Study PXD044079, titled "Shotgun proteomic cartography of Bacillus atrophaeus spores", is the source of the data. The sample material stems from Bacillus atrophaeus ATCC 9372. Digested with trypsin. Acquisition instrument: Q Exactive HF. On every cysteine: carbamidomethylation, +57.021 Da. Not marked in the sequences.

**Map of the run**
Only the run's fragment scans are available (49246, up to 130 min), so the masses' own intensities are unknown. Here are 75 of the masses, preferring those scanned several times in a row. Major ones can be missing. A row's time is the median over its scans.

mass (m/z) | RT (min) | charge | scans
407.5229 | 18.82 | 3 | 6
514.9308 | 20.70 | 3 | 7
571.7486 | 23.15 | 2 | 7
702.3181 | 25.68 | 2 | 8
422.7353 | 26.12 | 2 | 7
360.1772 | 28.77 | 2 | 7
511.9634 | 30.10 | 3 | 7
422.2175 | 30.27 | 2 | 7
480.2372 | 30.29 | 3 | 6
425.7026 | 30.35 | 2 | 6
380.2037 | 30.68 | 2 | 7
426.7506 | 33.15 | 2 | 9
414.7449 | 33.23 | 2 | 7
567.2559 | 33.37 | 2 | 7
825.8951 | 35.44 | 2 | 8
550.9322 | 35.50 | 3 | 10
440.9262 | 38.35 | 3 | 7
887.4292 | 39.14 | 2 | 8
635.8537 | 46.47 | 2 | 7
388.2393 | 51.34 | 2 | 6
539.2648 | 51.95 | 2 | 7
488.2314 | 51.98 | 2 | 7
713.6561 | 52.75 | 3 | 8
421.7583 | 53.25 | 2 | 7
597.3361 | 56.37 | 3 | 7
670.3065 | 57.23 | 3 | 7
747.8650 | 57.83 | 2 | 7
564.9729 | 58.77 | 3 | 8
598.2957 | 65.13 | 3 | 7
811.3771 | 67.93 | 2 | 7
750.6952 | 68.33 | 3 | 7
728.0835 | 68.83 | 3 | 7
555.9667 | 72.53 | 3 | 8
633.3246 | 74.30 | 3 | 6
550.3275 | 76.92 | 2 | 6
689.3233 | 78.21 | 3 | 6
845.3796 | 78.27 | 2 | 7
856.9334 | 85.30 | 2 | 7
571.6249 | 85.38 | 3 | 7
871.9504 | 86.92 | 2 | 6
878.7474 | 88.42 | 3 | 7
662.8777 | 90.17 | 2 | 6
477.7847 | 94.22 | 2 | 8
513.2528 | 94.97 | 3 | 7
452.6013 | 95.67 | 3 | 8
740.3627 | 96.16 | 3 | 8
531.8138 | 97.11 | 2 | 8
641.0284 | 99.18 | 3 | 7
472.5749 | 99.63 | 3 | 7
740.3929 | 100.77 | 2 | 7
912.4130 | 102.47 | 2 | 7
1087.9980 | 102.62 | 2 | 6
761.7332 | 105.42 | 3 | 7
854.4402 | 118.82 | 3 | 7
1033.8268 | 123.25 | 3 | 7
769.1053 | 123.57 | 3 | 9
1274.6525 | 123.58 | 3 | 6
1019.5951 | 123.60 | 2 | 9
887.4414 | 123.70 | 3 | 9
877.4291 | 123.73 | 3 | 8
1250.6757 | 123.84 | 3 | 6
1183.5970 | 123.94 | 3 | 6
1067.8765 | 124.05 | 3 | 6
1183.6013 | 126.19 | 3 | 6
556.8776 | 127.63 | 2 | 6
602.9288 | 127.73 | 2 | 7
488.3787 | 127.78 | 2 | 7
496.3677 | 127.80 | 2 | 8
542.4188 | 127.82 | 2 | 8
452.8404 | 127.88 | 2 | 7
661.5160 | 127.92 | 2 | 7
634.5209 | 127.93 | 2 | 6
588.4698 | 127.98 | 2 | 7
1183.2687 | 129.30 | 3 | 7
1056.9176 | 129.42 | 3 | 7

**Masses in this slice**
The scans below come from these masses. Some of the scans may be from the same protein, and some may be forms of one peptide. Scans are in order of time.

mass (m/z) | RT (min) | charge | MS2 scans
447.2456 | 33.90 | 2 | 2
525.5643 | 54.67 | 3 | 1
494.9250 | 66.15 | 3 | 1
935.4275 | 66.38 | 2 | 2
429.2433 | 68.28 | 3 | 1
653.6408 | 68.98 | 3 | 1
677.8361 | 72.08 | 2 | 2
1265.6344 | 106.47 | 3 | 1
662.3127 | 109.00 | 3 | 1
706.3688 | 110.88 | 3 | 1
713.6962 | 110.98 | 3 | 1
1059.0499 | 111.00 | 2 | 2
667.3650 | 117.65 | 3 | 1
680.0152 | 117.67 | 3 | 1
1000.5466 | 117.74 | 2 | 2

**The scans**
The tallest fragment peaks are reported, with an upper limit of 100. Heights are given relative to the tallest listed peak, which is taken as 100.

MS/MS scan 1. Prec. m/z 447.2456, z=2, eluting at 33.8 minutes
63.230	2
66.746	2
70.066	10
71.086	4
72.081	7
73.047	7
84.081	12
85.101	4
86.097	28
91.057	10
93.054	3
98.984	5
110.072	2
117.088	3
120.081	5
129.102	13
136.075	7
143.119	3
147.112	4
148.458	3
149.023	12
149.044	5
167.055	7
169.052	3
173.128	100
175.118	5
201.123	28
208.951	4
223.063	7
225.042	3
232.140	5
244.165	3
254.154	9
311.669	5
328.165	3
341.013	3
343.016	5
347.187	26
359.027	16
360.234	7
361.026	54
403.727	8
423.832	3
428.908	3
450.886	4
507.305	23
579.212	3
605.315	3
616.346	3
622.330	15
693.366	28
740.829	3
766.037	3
Ion assignments:
173.128 a2
201.123 b2
86.097 imm(L/I)
693.366 y6
347.187 y6(2+)
507.305 y4
622.330 y5
84.081 imm(K-NH3)
254.154 y4(2+)
403.727 y7(2+)
360.234 y3
120.081 imm(F)
232.140 y2
311.669 y5(2+)
175.118 y1
244.165 a3
Match: SLADFKGR (confidence 99%)
From: Thiol peroxidase (tpx, A0ABM5M002)

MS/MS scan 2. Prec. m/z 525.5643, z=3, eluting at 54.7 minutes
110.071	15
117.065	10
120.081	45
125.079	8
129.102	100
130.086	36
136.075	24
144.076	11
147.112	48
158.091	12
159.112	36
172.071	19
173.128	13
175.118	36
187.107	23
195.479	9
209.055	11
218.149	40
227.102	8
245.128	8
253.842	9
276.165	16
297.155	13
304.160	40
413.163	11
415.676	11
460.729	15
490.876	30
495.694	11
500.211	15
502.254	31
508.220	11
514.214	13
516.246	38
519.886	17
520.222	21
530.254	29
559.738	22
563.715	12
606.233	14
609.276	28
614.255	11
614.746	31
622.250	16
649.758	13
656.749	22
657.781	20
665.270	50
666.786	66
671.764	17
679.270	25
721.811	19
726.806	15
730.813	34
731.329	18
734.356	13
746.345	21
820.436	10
Ion assignments: none made
Match: unknown

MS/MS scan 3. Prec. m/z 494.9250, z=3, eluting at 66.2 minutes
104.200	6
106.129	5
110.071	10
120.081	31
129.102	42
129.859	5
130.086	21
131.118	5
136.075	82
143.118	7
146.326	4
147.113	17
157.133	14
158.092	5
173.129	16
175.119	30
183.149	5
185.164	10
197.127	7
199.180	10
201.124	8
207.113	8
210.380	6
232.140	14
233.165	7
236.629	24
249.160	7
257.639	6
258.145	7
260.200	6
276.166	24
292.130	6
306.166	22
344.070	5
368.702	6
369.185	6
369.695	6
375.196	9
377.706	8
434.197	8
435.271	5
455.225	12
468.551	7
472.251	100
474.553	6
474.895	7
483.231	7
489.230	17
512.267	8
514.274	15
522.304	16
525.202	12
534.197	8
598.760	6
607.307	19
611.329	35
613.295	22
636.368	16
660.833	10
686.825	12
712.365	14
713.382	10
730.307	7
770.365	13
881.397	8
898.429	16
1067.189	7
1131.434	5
Ion assignments:
472.251 y4
136.075 imm(Y)
175.119 y1
236.629 y4(2+)
607.307 b5
898.429 b7
770.365 b6
455.225 y4-NH3
713.382 y6
375.196 y3
881.397 b7-NH3
158.092 y1-NH3
Match: KISDYYQIPAER (confidence 99%)
From: Phosphatase (BATR1942_03195, A0ABN3Z705)

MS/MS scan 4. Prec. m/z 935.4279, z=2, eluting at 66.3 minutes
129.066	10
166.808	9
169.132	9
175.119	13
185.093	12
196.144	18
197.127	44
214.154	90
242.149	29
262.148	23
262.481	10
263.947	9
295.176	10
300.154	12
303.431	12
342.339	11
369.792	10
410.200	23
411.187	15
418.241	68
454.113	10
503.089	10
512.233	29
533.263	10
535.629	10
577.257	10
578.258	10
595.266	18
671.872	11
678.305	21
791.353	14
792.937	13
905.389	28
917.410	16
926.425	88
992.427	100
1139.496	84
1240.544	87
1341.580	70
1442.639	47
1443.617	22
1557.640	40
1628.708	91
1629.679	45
Ion assignments:
992.427 y9
1628.708 y15
214.154 a2
926.425 precursor-H2O(2+)
1240.544 y11
1139.496 y10
1341.580 y12
418.241 y4
1442.639 y13
242.149 b2
512.233 b5-NH3
905.389 y8
410.200 b4-H2O
262.148 y2
411.187 b4-NH3
791.353 y7
175.119 y1
300.154 int IAD
533.263 y5
295.176 b3-H2O
Match: QIADTTTFSNEEDGVSR (confidence 99%)
From: Phosphatase (BATR1942_03195, A0ABN3Z705)

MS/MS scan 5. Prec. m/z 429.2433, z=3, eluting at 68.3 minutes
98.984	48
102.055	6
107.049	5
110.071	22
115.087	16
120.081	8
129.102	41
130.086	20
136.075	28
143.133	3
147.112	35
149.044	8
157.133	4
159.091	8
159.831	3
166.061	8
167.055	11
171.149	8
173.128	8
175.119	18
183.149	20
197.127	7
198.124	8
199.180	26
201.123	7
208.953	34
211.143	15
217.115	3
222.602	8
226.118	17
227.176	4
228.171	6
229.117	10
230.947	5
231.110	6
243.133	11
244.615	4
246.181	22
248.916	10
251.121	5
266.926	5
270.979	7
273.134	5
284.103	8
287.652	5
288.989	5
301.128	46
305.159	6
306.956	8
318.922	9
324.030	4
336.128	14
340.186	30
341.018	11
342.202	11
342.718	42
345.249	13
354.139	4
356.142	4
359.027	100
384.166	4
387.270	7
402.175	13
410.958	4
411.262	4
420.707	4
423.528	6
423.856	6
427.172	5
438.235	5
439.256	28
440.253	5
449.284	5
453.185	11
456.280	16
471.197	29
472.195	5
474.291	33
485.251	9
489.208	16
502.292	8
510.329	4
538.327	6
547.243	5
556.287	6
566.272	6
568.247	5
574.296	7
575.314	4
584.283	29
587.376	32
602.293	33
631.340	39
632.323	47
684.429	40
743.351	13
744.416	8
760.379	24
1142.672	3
Ion assignments:
301.128 b2
342.718 y6(2+)
129.102 y1-H2O
684.429 y6
147.112 y1
474.291 y4
602.293 b5
587.376 y5
340.186 int PLE
471.197 b4-H2O
584.283 b5-H2O
439.256 int PLEV
136.075 imm(Y)
246.181 y2
110.071 imm(H)
130.086 y1-NH3
456.280 y4-H2O
489.208 b4
345.249 y3
402.175 b3
342.202 int LEV
173.128 y3(2+)
574.296 a5
538.327 int PLEVV
228.171 y2-H2O
102.055 imm(E)
273.134 a2
411.262 int SLPL
384.166 b3-H2O
Match: YHTSLPLEVVK (confidence 99%)
From: Phosphatase (BATR1942_03195, A0ABN3Z705)

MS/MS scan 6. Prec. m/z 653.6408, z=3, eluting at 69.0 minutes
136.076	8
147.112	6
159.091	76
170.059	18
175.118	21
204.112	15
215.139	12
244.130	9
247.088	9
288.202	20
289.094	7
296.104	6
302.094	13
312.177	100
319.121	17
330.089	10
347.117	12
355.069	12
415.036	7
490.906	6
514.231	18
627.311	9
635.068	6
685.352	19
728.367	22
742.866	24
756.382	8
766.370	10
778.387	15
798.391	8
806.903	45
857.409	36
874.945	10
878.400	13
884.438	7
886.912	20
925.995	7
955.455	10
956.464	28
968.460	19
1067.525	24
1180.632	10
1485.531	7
Ion assignments:
312.177 y2
159.091 imm(W)
806.903 y15(2+)
857.409 y7
956.464 y8
742.866 y13(2+)
728.367 y6
175.118 y1
886.912 y16(2+)
685.352 y12(2+)
514.231 y4
319.121 a2
778.387 y14(2+)
878.400 y16-NH3(2+)
347.117 b2
215.139 int TL
627.311 y5
244.130 int DK
798.391 y15-NH3(2+)
289.094 int CGA
Match: WCGAN[+0.9840]GIDKVETLSDHR (confidence 99%)
From: Thiol peroxidase (tpx, A0ABM5M002)

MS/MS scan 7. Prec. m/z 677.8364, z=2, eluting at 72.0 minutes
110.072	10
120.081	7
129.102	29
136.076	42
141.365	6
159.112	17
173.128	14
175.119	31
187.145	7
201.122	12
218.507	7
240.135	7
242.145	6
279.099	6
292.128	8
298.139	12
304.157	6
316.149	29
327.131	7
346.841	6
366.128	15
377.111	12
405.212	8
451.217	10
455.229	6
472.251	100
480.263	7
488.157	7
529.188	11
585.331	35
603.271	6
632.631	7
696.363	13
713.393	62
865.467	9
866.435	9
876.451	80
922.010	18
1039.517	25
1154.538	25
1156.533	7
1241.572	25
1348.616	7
Compared with scan 3, this peptide measures about 128.09 Da lighter. Shared peaks include that scan's y1, y4 and y6.
Ion assignments:
472.251 y4
876.451 y7
713.393 y6
136.076 imm(Y)
585.331 y5
175.119 y1
316.149 b3
1241.572 y10
1039.517 y8
1154.538 y9
366.128 int SDY
173.128 a2
696.363 y6-NH3
298.139 b3-H2O
201.122 b2
529.188 int SDYY
405.212 int YQI
292.128 int YQ
327.131 int YY
455.229 y4-NH3
304.157 y2
Match: ISDYYQIPAER (confidence 99%)
From: Phosphatase (BATR1942_03195, A0ABN3Z705)

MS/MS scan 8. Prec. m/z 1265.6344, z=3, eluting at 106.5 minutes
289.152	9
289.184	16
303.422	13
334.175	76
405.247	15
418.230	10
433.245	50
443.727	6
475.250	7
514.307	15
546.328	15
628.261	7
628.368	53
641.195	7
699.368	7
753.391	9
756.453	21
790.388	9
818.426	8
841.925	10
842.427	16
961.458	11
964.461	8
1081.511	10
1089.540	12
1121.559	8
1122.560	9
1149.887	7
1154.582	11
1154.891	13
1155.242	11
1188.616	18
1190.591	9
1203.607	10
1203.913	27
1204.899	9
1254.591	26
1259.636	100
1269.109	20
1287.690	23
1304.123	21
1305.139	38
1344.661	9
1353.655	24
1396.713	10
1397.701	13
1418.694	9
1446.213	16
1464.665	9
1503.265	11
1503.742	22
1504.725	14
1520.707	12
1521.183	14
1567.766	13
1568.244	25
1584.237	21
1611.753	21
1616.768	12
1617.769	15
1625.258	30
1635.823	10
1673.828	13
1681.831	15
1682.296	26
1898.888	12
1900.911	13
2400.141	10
Ion assignments:
1259.636 precursor-H2O(3+)
334.175 b3
628.368 y6
433.245 b4
1625.258 y29(2+)
1254.591 y22(2+)
1353.655 y24(2+)
1287.690 b12
756.453 y7
1584.237 b28(2+)
1304.123 y23(2+)
1188.616 b11
842.427 y15(2+) M+1
289.184 y3
1446.213 y26(2+)
546.328 b5
405.247 a4
1681.831 y30(2+)
1567.766 y28(2+)
1616.768 y29-NH3(2+)
1089.540 b10
1898.888 y17
961.458 b9
1503.265 y27(2+)
418.230 y4
841.925 y15(2+)
1396.713 y12
1344.661 y24-H2O(2+)
753.391 b14(2+)
790.388 b7
475.250 int FVLD
Match: SVFVLDENGKVVFAEYVSEATNHPNYEKPIEAAK (confidence 99%)
From: Thiol peroxidase (tpx, A0ABM5M002)

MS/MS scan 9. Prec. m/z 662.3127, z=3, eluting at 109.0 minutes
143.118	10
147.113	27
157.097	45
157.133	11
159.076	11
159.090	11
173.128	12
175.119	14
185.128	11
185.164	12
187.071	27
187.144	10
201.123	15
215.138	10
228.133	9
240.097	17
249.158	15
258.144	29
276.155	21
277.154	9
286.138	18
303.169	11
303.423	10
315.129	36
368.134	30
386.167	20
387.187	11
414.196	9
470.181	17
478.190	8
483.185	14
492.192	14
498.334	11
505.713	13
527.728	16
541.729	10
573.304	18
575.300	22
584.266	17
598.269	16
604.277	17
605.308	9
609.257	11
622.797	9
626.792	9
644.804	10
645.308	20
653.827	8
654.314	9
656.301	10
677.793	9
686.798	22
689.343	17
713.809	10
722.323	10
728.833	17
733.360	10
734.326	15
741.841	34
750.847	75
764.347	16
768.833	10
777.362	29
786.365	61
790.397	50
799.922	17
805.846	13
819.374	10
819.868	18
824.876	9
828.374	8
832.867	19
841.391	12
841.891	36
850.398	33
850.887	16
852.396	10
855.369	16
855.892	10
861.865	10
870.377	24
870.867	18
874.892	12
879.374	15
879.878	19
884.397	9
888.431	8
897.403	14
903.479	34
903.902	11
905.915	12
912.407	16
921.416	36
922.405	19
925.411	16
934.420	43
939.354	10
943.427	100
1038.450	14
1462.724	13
Ion assignments:
943.427 y17(2+)
750.847 y13(2+)
786.365 y14(2+)
790.397 y7
157.097 b2
934.420 y17-H2O(2+)
841.891 y15-NH3(2+)
315.129 int GEQ
903.479 y8
741.841 y13-H2O(2+)
850.398 y15(2+)
777.362 y14-H2O(2+)
258.144 a3
147.113 y1
575.300 y5
276.155 y2
386.167 int GEQA
286.138 b3
689.343 y6
841.391 y15-H2O(2+)
905.915 y16-H2O(2+)
387.187 y3-H2O
656.301 precursor-H2O(3+)
414.196 b4
Match: VGEQAPDFTVLTNGLEEK and a potassium ion in place of a proton (+37.956 Da), position not fixed by the fragments (confidence 90%)
From: Thiol peroxidase (tpx, A0ABM5M002)

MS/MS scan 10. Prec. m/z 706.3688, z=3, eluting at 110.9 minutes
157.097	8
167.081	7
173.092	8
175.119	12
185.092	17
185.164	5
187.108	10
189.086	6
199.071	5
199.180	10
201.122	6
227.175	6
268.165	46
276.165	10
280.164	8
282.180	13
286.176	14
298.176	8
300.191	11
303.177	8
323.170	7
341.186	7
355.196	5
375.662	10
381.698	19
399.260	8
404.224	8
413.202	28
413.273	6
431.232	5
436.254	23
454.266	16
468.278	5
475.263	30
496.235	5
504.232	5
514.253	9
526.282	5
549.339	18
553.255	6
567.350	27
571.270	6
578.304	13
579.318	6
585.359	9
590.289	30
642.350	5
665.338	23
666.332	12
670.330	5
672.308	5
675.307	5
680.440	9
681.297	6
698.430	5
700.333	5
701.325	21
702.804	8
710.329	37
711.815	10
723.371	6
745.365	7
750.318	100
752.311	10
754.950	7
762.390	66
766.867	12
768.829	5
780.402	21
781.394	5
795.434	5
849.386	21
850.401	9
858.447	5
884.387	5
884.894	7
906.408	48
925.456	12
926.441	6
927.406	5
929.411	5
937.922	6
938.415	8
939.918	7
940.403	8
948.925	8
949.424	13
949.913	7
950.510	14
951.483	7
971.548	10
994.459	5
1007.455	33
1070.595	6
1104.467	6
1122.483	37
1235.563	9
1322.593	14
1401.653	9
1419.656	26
Ion assignments:
750.318 y6
906.408 y8
268.165 b3-H2O
1122.483 y10
710.329 y13(2+)
1007.455 y9
590.289 y5
475.263 y4
413.202 int PSID
567.350 b6-H2O
1419.656 y13
701.325 y13-H2O(2+)
849.386 y7
185.092 int PS
286.176 b3
1322.593 y12
282.180 int ISV-H2O
175.119 y1
766.867 y14(2+)
300.191 int ISV
375.662 y6(2+)
276.165 y2
199.180 int II-CO
187.108 int SV
514.253 int PSIDT
1235.563 y11
680.440 b7-H2O
1401.653 y13-H2O
585.359 b6
280.164 int IPS-H2O
399.260 b4
157.097 int GV
298.176 int IPS
404.224 y3
173.092 b2
167.081 int PS-H2O
413.273 int IISV
1104.467 y10-H2O
201.122 int IS
571.270 int PSIDTG
227.175 int II
468.278 b5-H2O
504.232 y9(2+)
Match: ATIISVIPSIDTGVCDAQTR (confidence 99%)
From: Thiol peroxidase (tpx, A0ABM5M002)

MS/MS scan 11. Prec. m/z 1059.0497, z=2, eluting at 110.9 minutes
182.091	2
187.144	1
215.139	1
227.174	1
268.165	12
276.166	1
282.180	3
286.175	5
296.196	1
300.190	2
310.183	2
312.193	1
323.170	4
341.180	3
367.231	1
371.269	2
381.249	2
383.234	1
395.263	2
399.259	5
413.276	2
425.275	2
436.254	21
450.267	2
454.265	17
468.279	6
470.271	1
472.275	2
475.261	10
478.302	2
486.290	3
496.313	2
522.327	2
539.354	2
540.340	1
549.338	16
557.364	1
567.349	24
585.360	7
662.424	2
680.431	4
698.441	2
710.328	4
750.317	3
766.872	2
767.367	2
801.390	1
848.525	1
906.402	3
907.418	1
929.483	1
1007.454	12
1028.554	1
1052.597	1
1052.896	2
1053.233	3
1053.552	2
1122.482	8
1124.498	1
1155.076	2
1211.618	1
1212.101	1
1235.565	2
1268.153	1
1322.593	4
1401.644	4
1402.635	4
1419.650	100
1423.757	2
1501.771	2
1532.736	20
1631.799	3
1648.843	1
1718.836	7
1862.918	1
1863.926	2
The same neutral mass as scan 10, at another charge and at about the same time. Recurring here: scan 10's y8, y9, y10, y11, y12, y13, y13(2+) and y14(2+).
Ion assignments:
1419.650 y13
567.349 b6-H2O
1532.736 y14
268.165 b3-H2O
1007.454 y9
475.261 y4
1122.482 y10
585.360 b6
1718.836 y16
468.279 b5-H2O
286.175 b3
399.259 b4
710.328 y13(2+)
1402.635 y13-NH3
680.431 b7-H2O
1322.593 y12
1401.644 y13-H2O
486.290 b5
906.402 y8
1631.799 y15
282.180 int ISV-H2O
750.317 y6
300.190 int ISV
698.441 b7
413.276 int IISV
767.367 y14(2+) M+1
766.872 y14(2+)
381.249 b4-H2O
1235.565 y11
187.144 int TI-CO
227.174 int II
557.364 a6
276.166 y2
215.139 int TI
Match: ATIISVIPSIDTGVCDAQTR (confidence 99%)
From: Thiol peroxidase (tpx, A0ABM5M002)

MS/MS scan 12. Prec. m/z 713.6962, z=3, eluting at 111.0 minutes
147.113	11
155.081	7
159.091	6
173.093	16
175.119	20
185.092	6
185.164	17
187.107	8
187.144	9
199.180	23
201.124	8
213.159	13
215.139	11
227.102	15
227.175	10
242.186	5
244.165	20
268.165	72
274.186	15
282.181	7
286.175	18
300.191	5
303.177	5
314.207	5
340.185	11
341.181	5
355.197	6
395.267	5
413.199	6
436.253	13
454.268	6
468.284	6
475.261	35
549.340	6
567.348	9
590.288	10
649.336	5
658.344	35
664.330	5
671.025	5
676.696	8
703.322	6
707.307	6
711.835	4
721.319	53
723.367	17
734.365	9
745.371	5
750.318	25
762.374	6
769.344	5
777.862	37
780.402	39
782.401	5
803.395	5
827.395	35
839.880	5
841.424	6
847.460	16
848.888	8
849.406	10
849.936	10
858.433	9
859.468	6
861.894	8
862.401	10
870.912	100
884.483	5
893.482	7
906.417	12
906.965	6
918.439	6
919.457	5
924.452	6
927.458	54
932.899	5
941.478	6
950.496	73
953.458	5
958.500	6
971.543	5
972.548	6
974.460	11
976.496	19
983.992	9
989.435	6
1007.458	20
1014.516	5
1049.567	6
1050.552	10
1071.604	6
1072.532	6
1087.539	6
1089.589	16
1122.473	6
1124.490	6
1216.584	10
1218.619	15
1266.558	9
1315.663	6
Relative to scan 11, the neutral mass is about 21.98 Da heavier. Shared peaks include scan 11's b3, y4, y6 and y9. Moved by the same mass, divided by the ion's charge: that scan's y13(2+) to 721.319, y14(2+) to 777.862.
Ion assignments:
870.912 y16(2+)
268.165 b3-H2O
927.458 y17(2+)
721.319 y13(2+)
777.862 y14(2+)
827.395 y15(2+)
475.261 y4
750.318 y6
199.180 int II-CO
175.119 y1
1007.458 y9
286.175 b3
185.164 int VI-CO
173.093 b2
213.159 int VI
215.139 int TI
590.288 y5
862.401 y16-NH3(2+)
227.175 int II
187.144 int TI-CO
983.992 y18(2+)
567.348 b6-H2O
201.124 int IS
187.107 int SV
282.181 int ISV-H2O
155.081 b2-H2O
468.284 b5-H2O
185.092 int PS
918.439 y17-H2O(2+)
314.207 int IIS
300.191 int ISV
769.344 y14-NH3(2+)
Match: ATIISVIPSIDTGVCDAQTR with a sodium ion in place of a proton (+21.982 Da) (unlocalised) (confidence 90%)
From: Thiol peroxidase (tpx, A0ABM5M002)

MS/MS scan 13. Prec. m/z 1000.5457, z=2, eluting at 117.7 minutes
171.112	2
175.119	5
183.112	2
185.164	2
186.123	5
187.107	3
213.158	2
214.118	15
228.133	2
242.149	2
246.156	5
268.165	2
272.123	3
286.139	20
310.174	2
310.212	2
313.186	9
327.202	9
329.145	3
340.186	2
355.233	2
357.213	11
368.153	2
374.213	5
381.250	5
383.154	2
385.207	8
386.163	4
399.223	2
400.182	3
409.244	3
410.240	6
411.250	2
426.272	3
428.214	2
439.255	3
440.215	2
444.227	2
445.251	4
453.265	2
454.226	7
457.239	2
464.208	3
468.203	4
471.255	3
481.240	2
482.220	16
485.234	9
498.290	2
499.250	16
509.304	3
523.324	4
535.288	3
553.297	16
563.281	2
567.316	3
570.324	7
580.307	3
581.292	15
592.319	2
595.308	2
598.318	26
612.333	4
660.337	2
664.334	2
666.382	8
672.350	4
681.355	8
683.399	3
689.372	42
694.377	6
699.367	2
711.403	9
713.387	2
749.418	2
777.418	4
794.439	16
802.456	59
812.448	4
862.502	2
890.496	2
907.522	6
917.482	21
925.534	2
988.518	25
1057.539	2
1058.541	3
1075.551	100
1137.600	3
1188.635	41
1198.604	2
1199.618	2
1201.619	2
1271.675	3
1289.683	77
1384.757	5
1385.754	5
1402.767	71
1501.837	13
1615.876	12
Ion assignments:
1075.551 y10
1289.683 y12
1402.767 y13
802.456 y7
689.372 y6
1188.635 y11
598.318 b6
988.518 y9
917.482 y8
286.139 b3
482.220 b5-NH3
794.439 b8-H2O
499.250 b5
581.292 b6-NH3
214.118 int VN
1501.837 y14
1615.876 y15
357.213 a4
327.202 int NVL
711.403 b7
313.186 int VNV
385.207 b4
570.324 a6
694.377 b7-NH3
907.522 b9-H2O
175.119 y1
1385.754 y13-H2O M+1
374.213 y3
246.156 y2
186.123 int VN-CO
1384.757 y13-H2O
672.350 y6-NH3
386.163 int GDVN
812.448 b8
445.251 y4
329.145 int DVN
426.272 int VNVL
1271.675 y12-H2O
580.307 b6-H2O
471.255 a5
272.123 int GDV
213.158 int VL
428.214 int DVNV
171.112 b2
185.164 int VL-CO
925.534 b9
481.240 b5-H2O
592.319 y5
1057.539 y10-H2O
444.227 int PFAQ
Match: LGDVNVLTISADLPFAQAR (confidence 99%)
From: Thiol peroxidase (tpx, A0ABM5M002)

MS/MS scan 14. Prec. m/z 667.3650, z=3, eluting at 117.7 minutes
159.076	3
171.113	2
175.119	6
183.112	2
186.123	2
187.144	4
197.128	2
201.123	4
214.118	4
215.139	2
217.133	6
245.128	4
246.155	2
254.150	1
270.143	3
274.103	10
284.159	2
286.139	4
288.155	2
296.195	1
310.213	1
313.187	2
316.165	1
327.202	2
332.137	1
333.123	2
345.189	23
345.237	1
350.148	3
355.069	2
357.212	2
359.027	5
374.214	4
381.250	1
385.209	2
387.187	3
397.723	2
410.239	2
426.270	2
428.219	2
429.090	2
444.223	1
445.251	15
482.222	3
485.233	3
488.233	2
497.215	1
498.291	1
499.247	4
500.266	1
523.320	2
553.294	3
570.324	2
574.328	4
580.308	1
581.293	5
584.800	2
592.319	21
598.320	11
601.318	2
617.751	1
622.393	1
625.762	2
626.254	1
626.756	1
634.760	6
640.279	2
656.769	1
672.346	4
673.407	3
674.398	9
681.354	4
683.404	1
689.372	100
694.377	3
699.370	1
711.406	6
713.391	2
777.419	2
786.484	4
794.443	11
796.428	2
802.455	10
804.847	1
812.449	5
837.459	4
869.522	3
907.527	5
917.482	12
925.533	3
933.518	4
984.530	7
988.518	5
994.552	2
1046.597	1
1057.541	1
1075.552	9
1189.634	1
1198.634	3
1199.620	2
Same neutral mass as scan 13, at another charge and at about the same time. Shared peaks include scan 13's y3, y4, y5, y6, y7, y8, y9 and y10.
Ion assignments:
689.372 y6
345.189 y6(2+)
592.319 y5
445.251 y4
917.482 y8
794.443 b8-H2O
598.320 b6
802.455 y7
274.103 int SAD
1075.552 y10
175.119 y1
217.133 int PF-CO
711.406 b7
581.293 b6-NH3
907.527 b9-H2O
812.449 b8
988.518 y9
187.144 int LT-CO
245.128 int PF
672.346 y6-NH3
286.139 b3
499.247 b5
201.123 int IS
214.118 int VN
374.214 y3
1198.634 b12
387.187 int ISAD
694.377 b7-NH3
159.076 int SA
925.533 b9
482.222 b5-NH3
215.139 int LT
246.155 y2
327.202 int NVL
313.187 int VNV
385.209 b4
186.123 int VN-CO
994.552 b10-H2O
570.324 a6
197.128 int LT-H2O
357.212 a4
426.270 int VNVL
183.112 int IS-H2O
171.113 b2
683.404 a7
444.223 int PFAQ
580.308 b6-H2O
316.165 int PFA
1057.541 y10-H2O
Match: LGDVNVLTISADLPFAQAR (confidence 99%)
From: Thiol peroxidase (tpx, A0ABM5M002)

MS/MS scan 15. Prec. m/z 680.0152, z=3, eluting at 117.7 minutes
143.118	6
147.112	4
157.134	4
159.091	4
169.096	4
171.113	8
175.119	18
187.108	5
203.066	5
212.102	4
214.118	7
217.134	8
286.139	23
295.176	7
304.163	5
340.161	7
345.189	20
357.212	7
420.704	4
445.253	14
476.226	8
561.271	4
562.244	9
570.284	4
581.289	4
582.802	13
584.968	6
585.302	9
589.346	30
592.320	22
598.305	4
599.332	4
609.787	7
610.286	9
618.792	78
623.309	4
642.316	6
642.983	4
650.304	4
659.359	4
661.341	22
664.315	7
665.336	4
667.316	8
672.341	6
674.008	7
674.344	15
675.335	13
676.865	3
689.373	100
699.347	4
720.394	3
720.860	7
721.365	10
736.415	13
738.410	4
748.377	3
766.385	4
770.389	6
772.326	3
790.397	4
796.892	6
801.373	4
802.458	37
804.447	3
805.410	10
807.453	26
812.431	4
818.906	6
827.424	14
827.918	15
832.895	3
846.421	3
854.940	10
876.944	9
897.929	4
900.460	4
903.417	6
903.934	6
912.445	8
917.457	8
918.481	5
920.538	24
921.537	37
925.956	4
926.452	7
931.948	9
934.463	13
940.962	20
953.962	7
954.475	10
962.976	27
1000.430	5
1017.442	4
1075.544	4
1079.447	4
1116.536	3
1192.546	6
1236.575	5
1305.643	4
Compared with scan 13, the neutral mass is about 37.95 Da heavier. Shared peaks include scan 13's b2, b3, y1, y4, y5, y6 and y7.
Ion assignments:
689.373 y6
802.458 y7
962.976 y18(2+)
286.139 b3
592.320 y5
345.189 y6(2+)
175.119 y1
674.344 precursor-NH3(3+)
445.253 y4
827.424 y15(2+)
934.463 y17(2+)
721.365 y13(2+) M+1
585.302 y16(3+) M+1
876.944 y16(2+)
171.113 b2
674.008 precursor-H2O(3+)
664.315 y12(2+)
720.860 y13(2+)
953.962 y18-H2O(2+)
926.452 y17-NH3(2+) M+1
770.389 y14(2+)
584.968 y16(3+)
672.341 y6-NH3
143.118 a2
818.906 y15-NH3(2+)
642.316 y18(3+)
1236.575 b12
925.956 y17-NH3(2+)
623.309 y17(3+)
581.289 b6-NH3
Match: LGDVNVLTISADLPFAQAR + a calcium ion in place of two protons (+37.947 Da) (site open) (confidence 90%)
From: Thiol peroxidase (tpx, A0ABM5M002)

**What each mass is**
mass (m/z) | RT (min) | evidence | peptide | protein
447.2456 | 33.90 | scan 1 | SLADFKGR | tpx
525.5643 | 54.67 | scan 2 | no label | -
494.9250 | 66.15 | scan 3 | KISDYYQIPAER | Phosphatase (A0ABN3Z705)
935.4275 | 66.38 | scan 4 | QIADTTTFSNEEDGVSR | Phosphatase (A0ABN3Z705)
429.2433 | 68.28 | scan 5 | YHTSLPLEVVK | Phosphatase (A0ABN3Z705)
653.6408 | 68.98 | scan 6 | WCGAN[+0.9840]GIDKVETLSDHR | tpx
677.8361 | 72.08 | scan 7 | ISDYYQIPAER | Phosphatase (A0ABN3Z705)
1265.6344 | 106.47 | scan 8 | SVFVLDENGKVVFAEYVSEATNHPNYEKPIEAAK | tpx
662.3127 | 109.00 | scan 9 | VGEQAPDFTVLTNGLEEK and a potassium ion in place of a proton (+37.956 Da), position not fixed by the fragments | tpx
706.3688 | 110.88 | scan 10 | ATIISVIPSIDTGVCDAQTR | tpx
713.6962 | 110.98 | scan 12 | ATIISVIPSIDTGVCDAQTR + a sodium ion in place of a proton (+21.982 Da) (site open) | tpx
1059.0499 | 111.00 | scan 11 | ATIISVIPSIDTGVCDAQTR | tpx
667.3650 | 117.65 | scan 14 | LGDVNVLTISADLPFAQAR | tpx
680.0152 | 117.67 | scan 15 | LGDVNVLTISADLPFAQAR and a calcium ion in place of two protons (+37.947 Da), position not fixed by the fragments | tpx
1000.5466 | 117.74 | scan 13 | LGDVNVLTISADLPFAQAR | tpx

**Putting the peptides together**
- Scans 1, 6, 8, 9, 10, 11, 12, 13, 14 and 15: 6 peptides of Thiol peroxidase (tpx, A0ABM5M002). These scans cover residues 20-65, 74-109 and 130-163 of its 167 residues.
- Scans 3, 4, 5 and 7: 4 peptides of Phosphatase (BATR1942_03195, A0ABN3Z705). These scans cover residues 84-94, 203-214 and 246-262 of its 270 residues.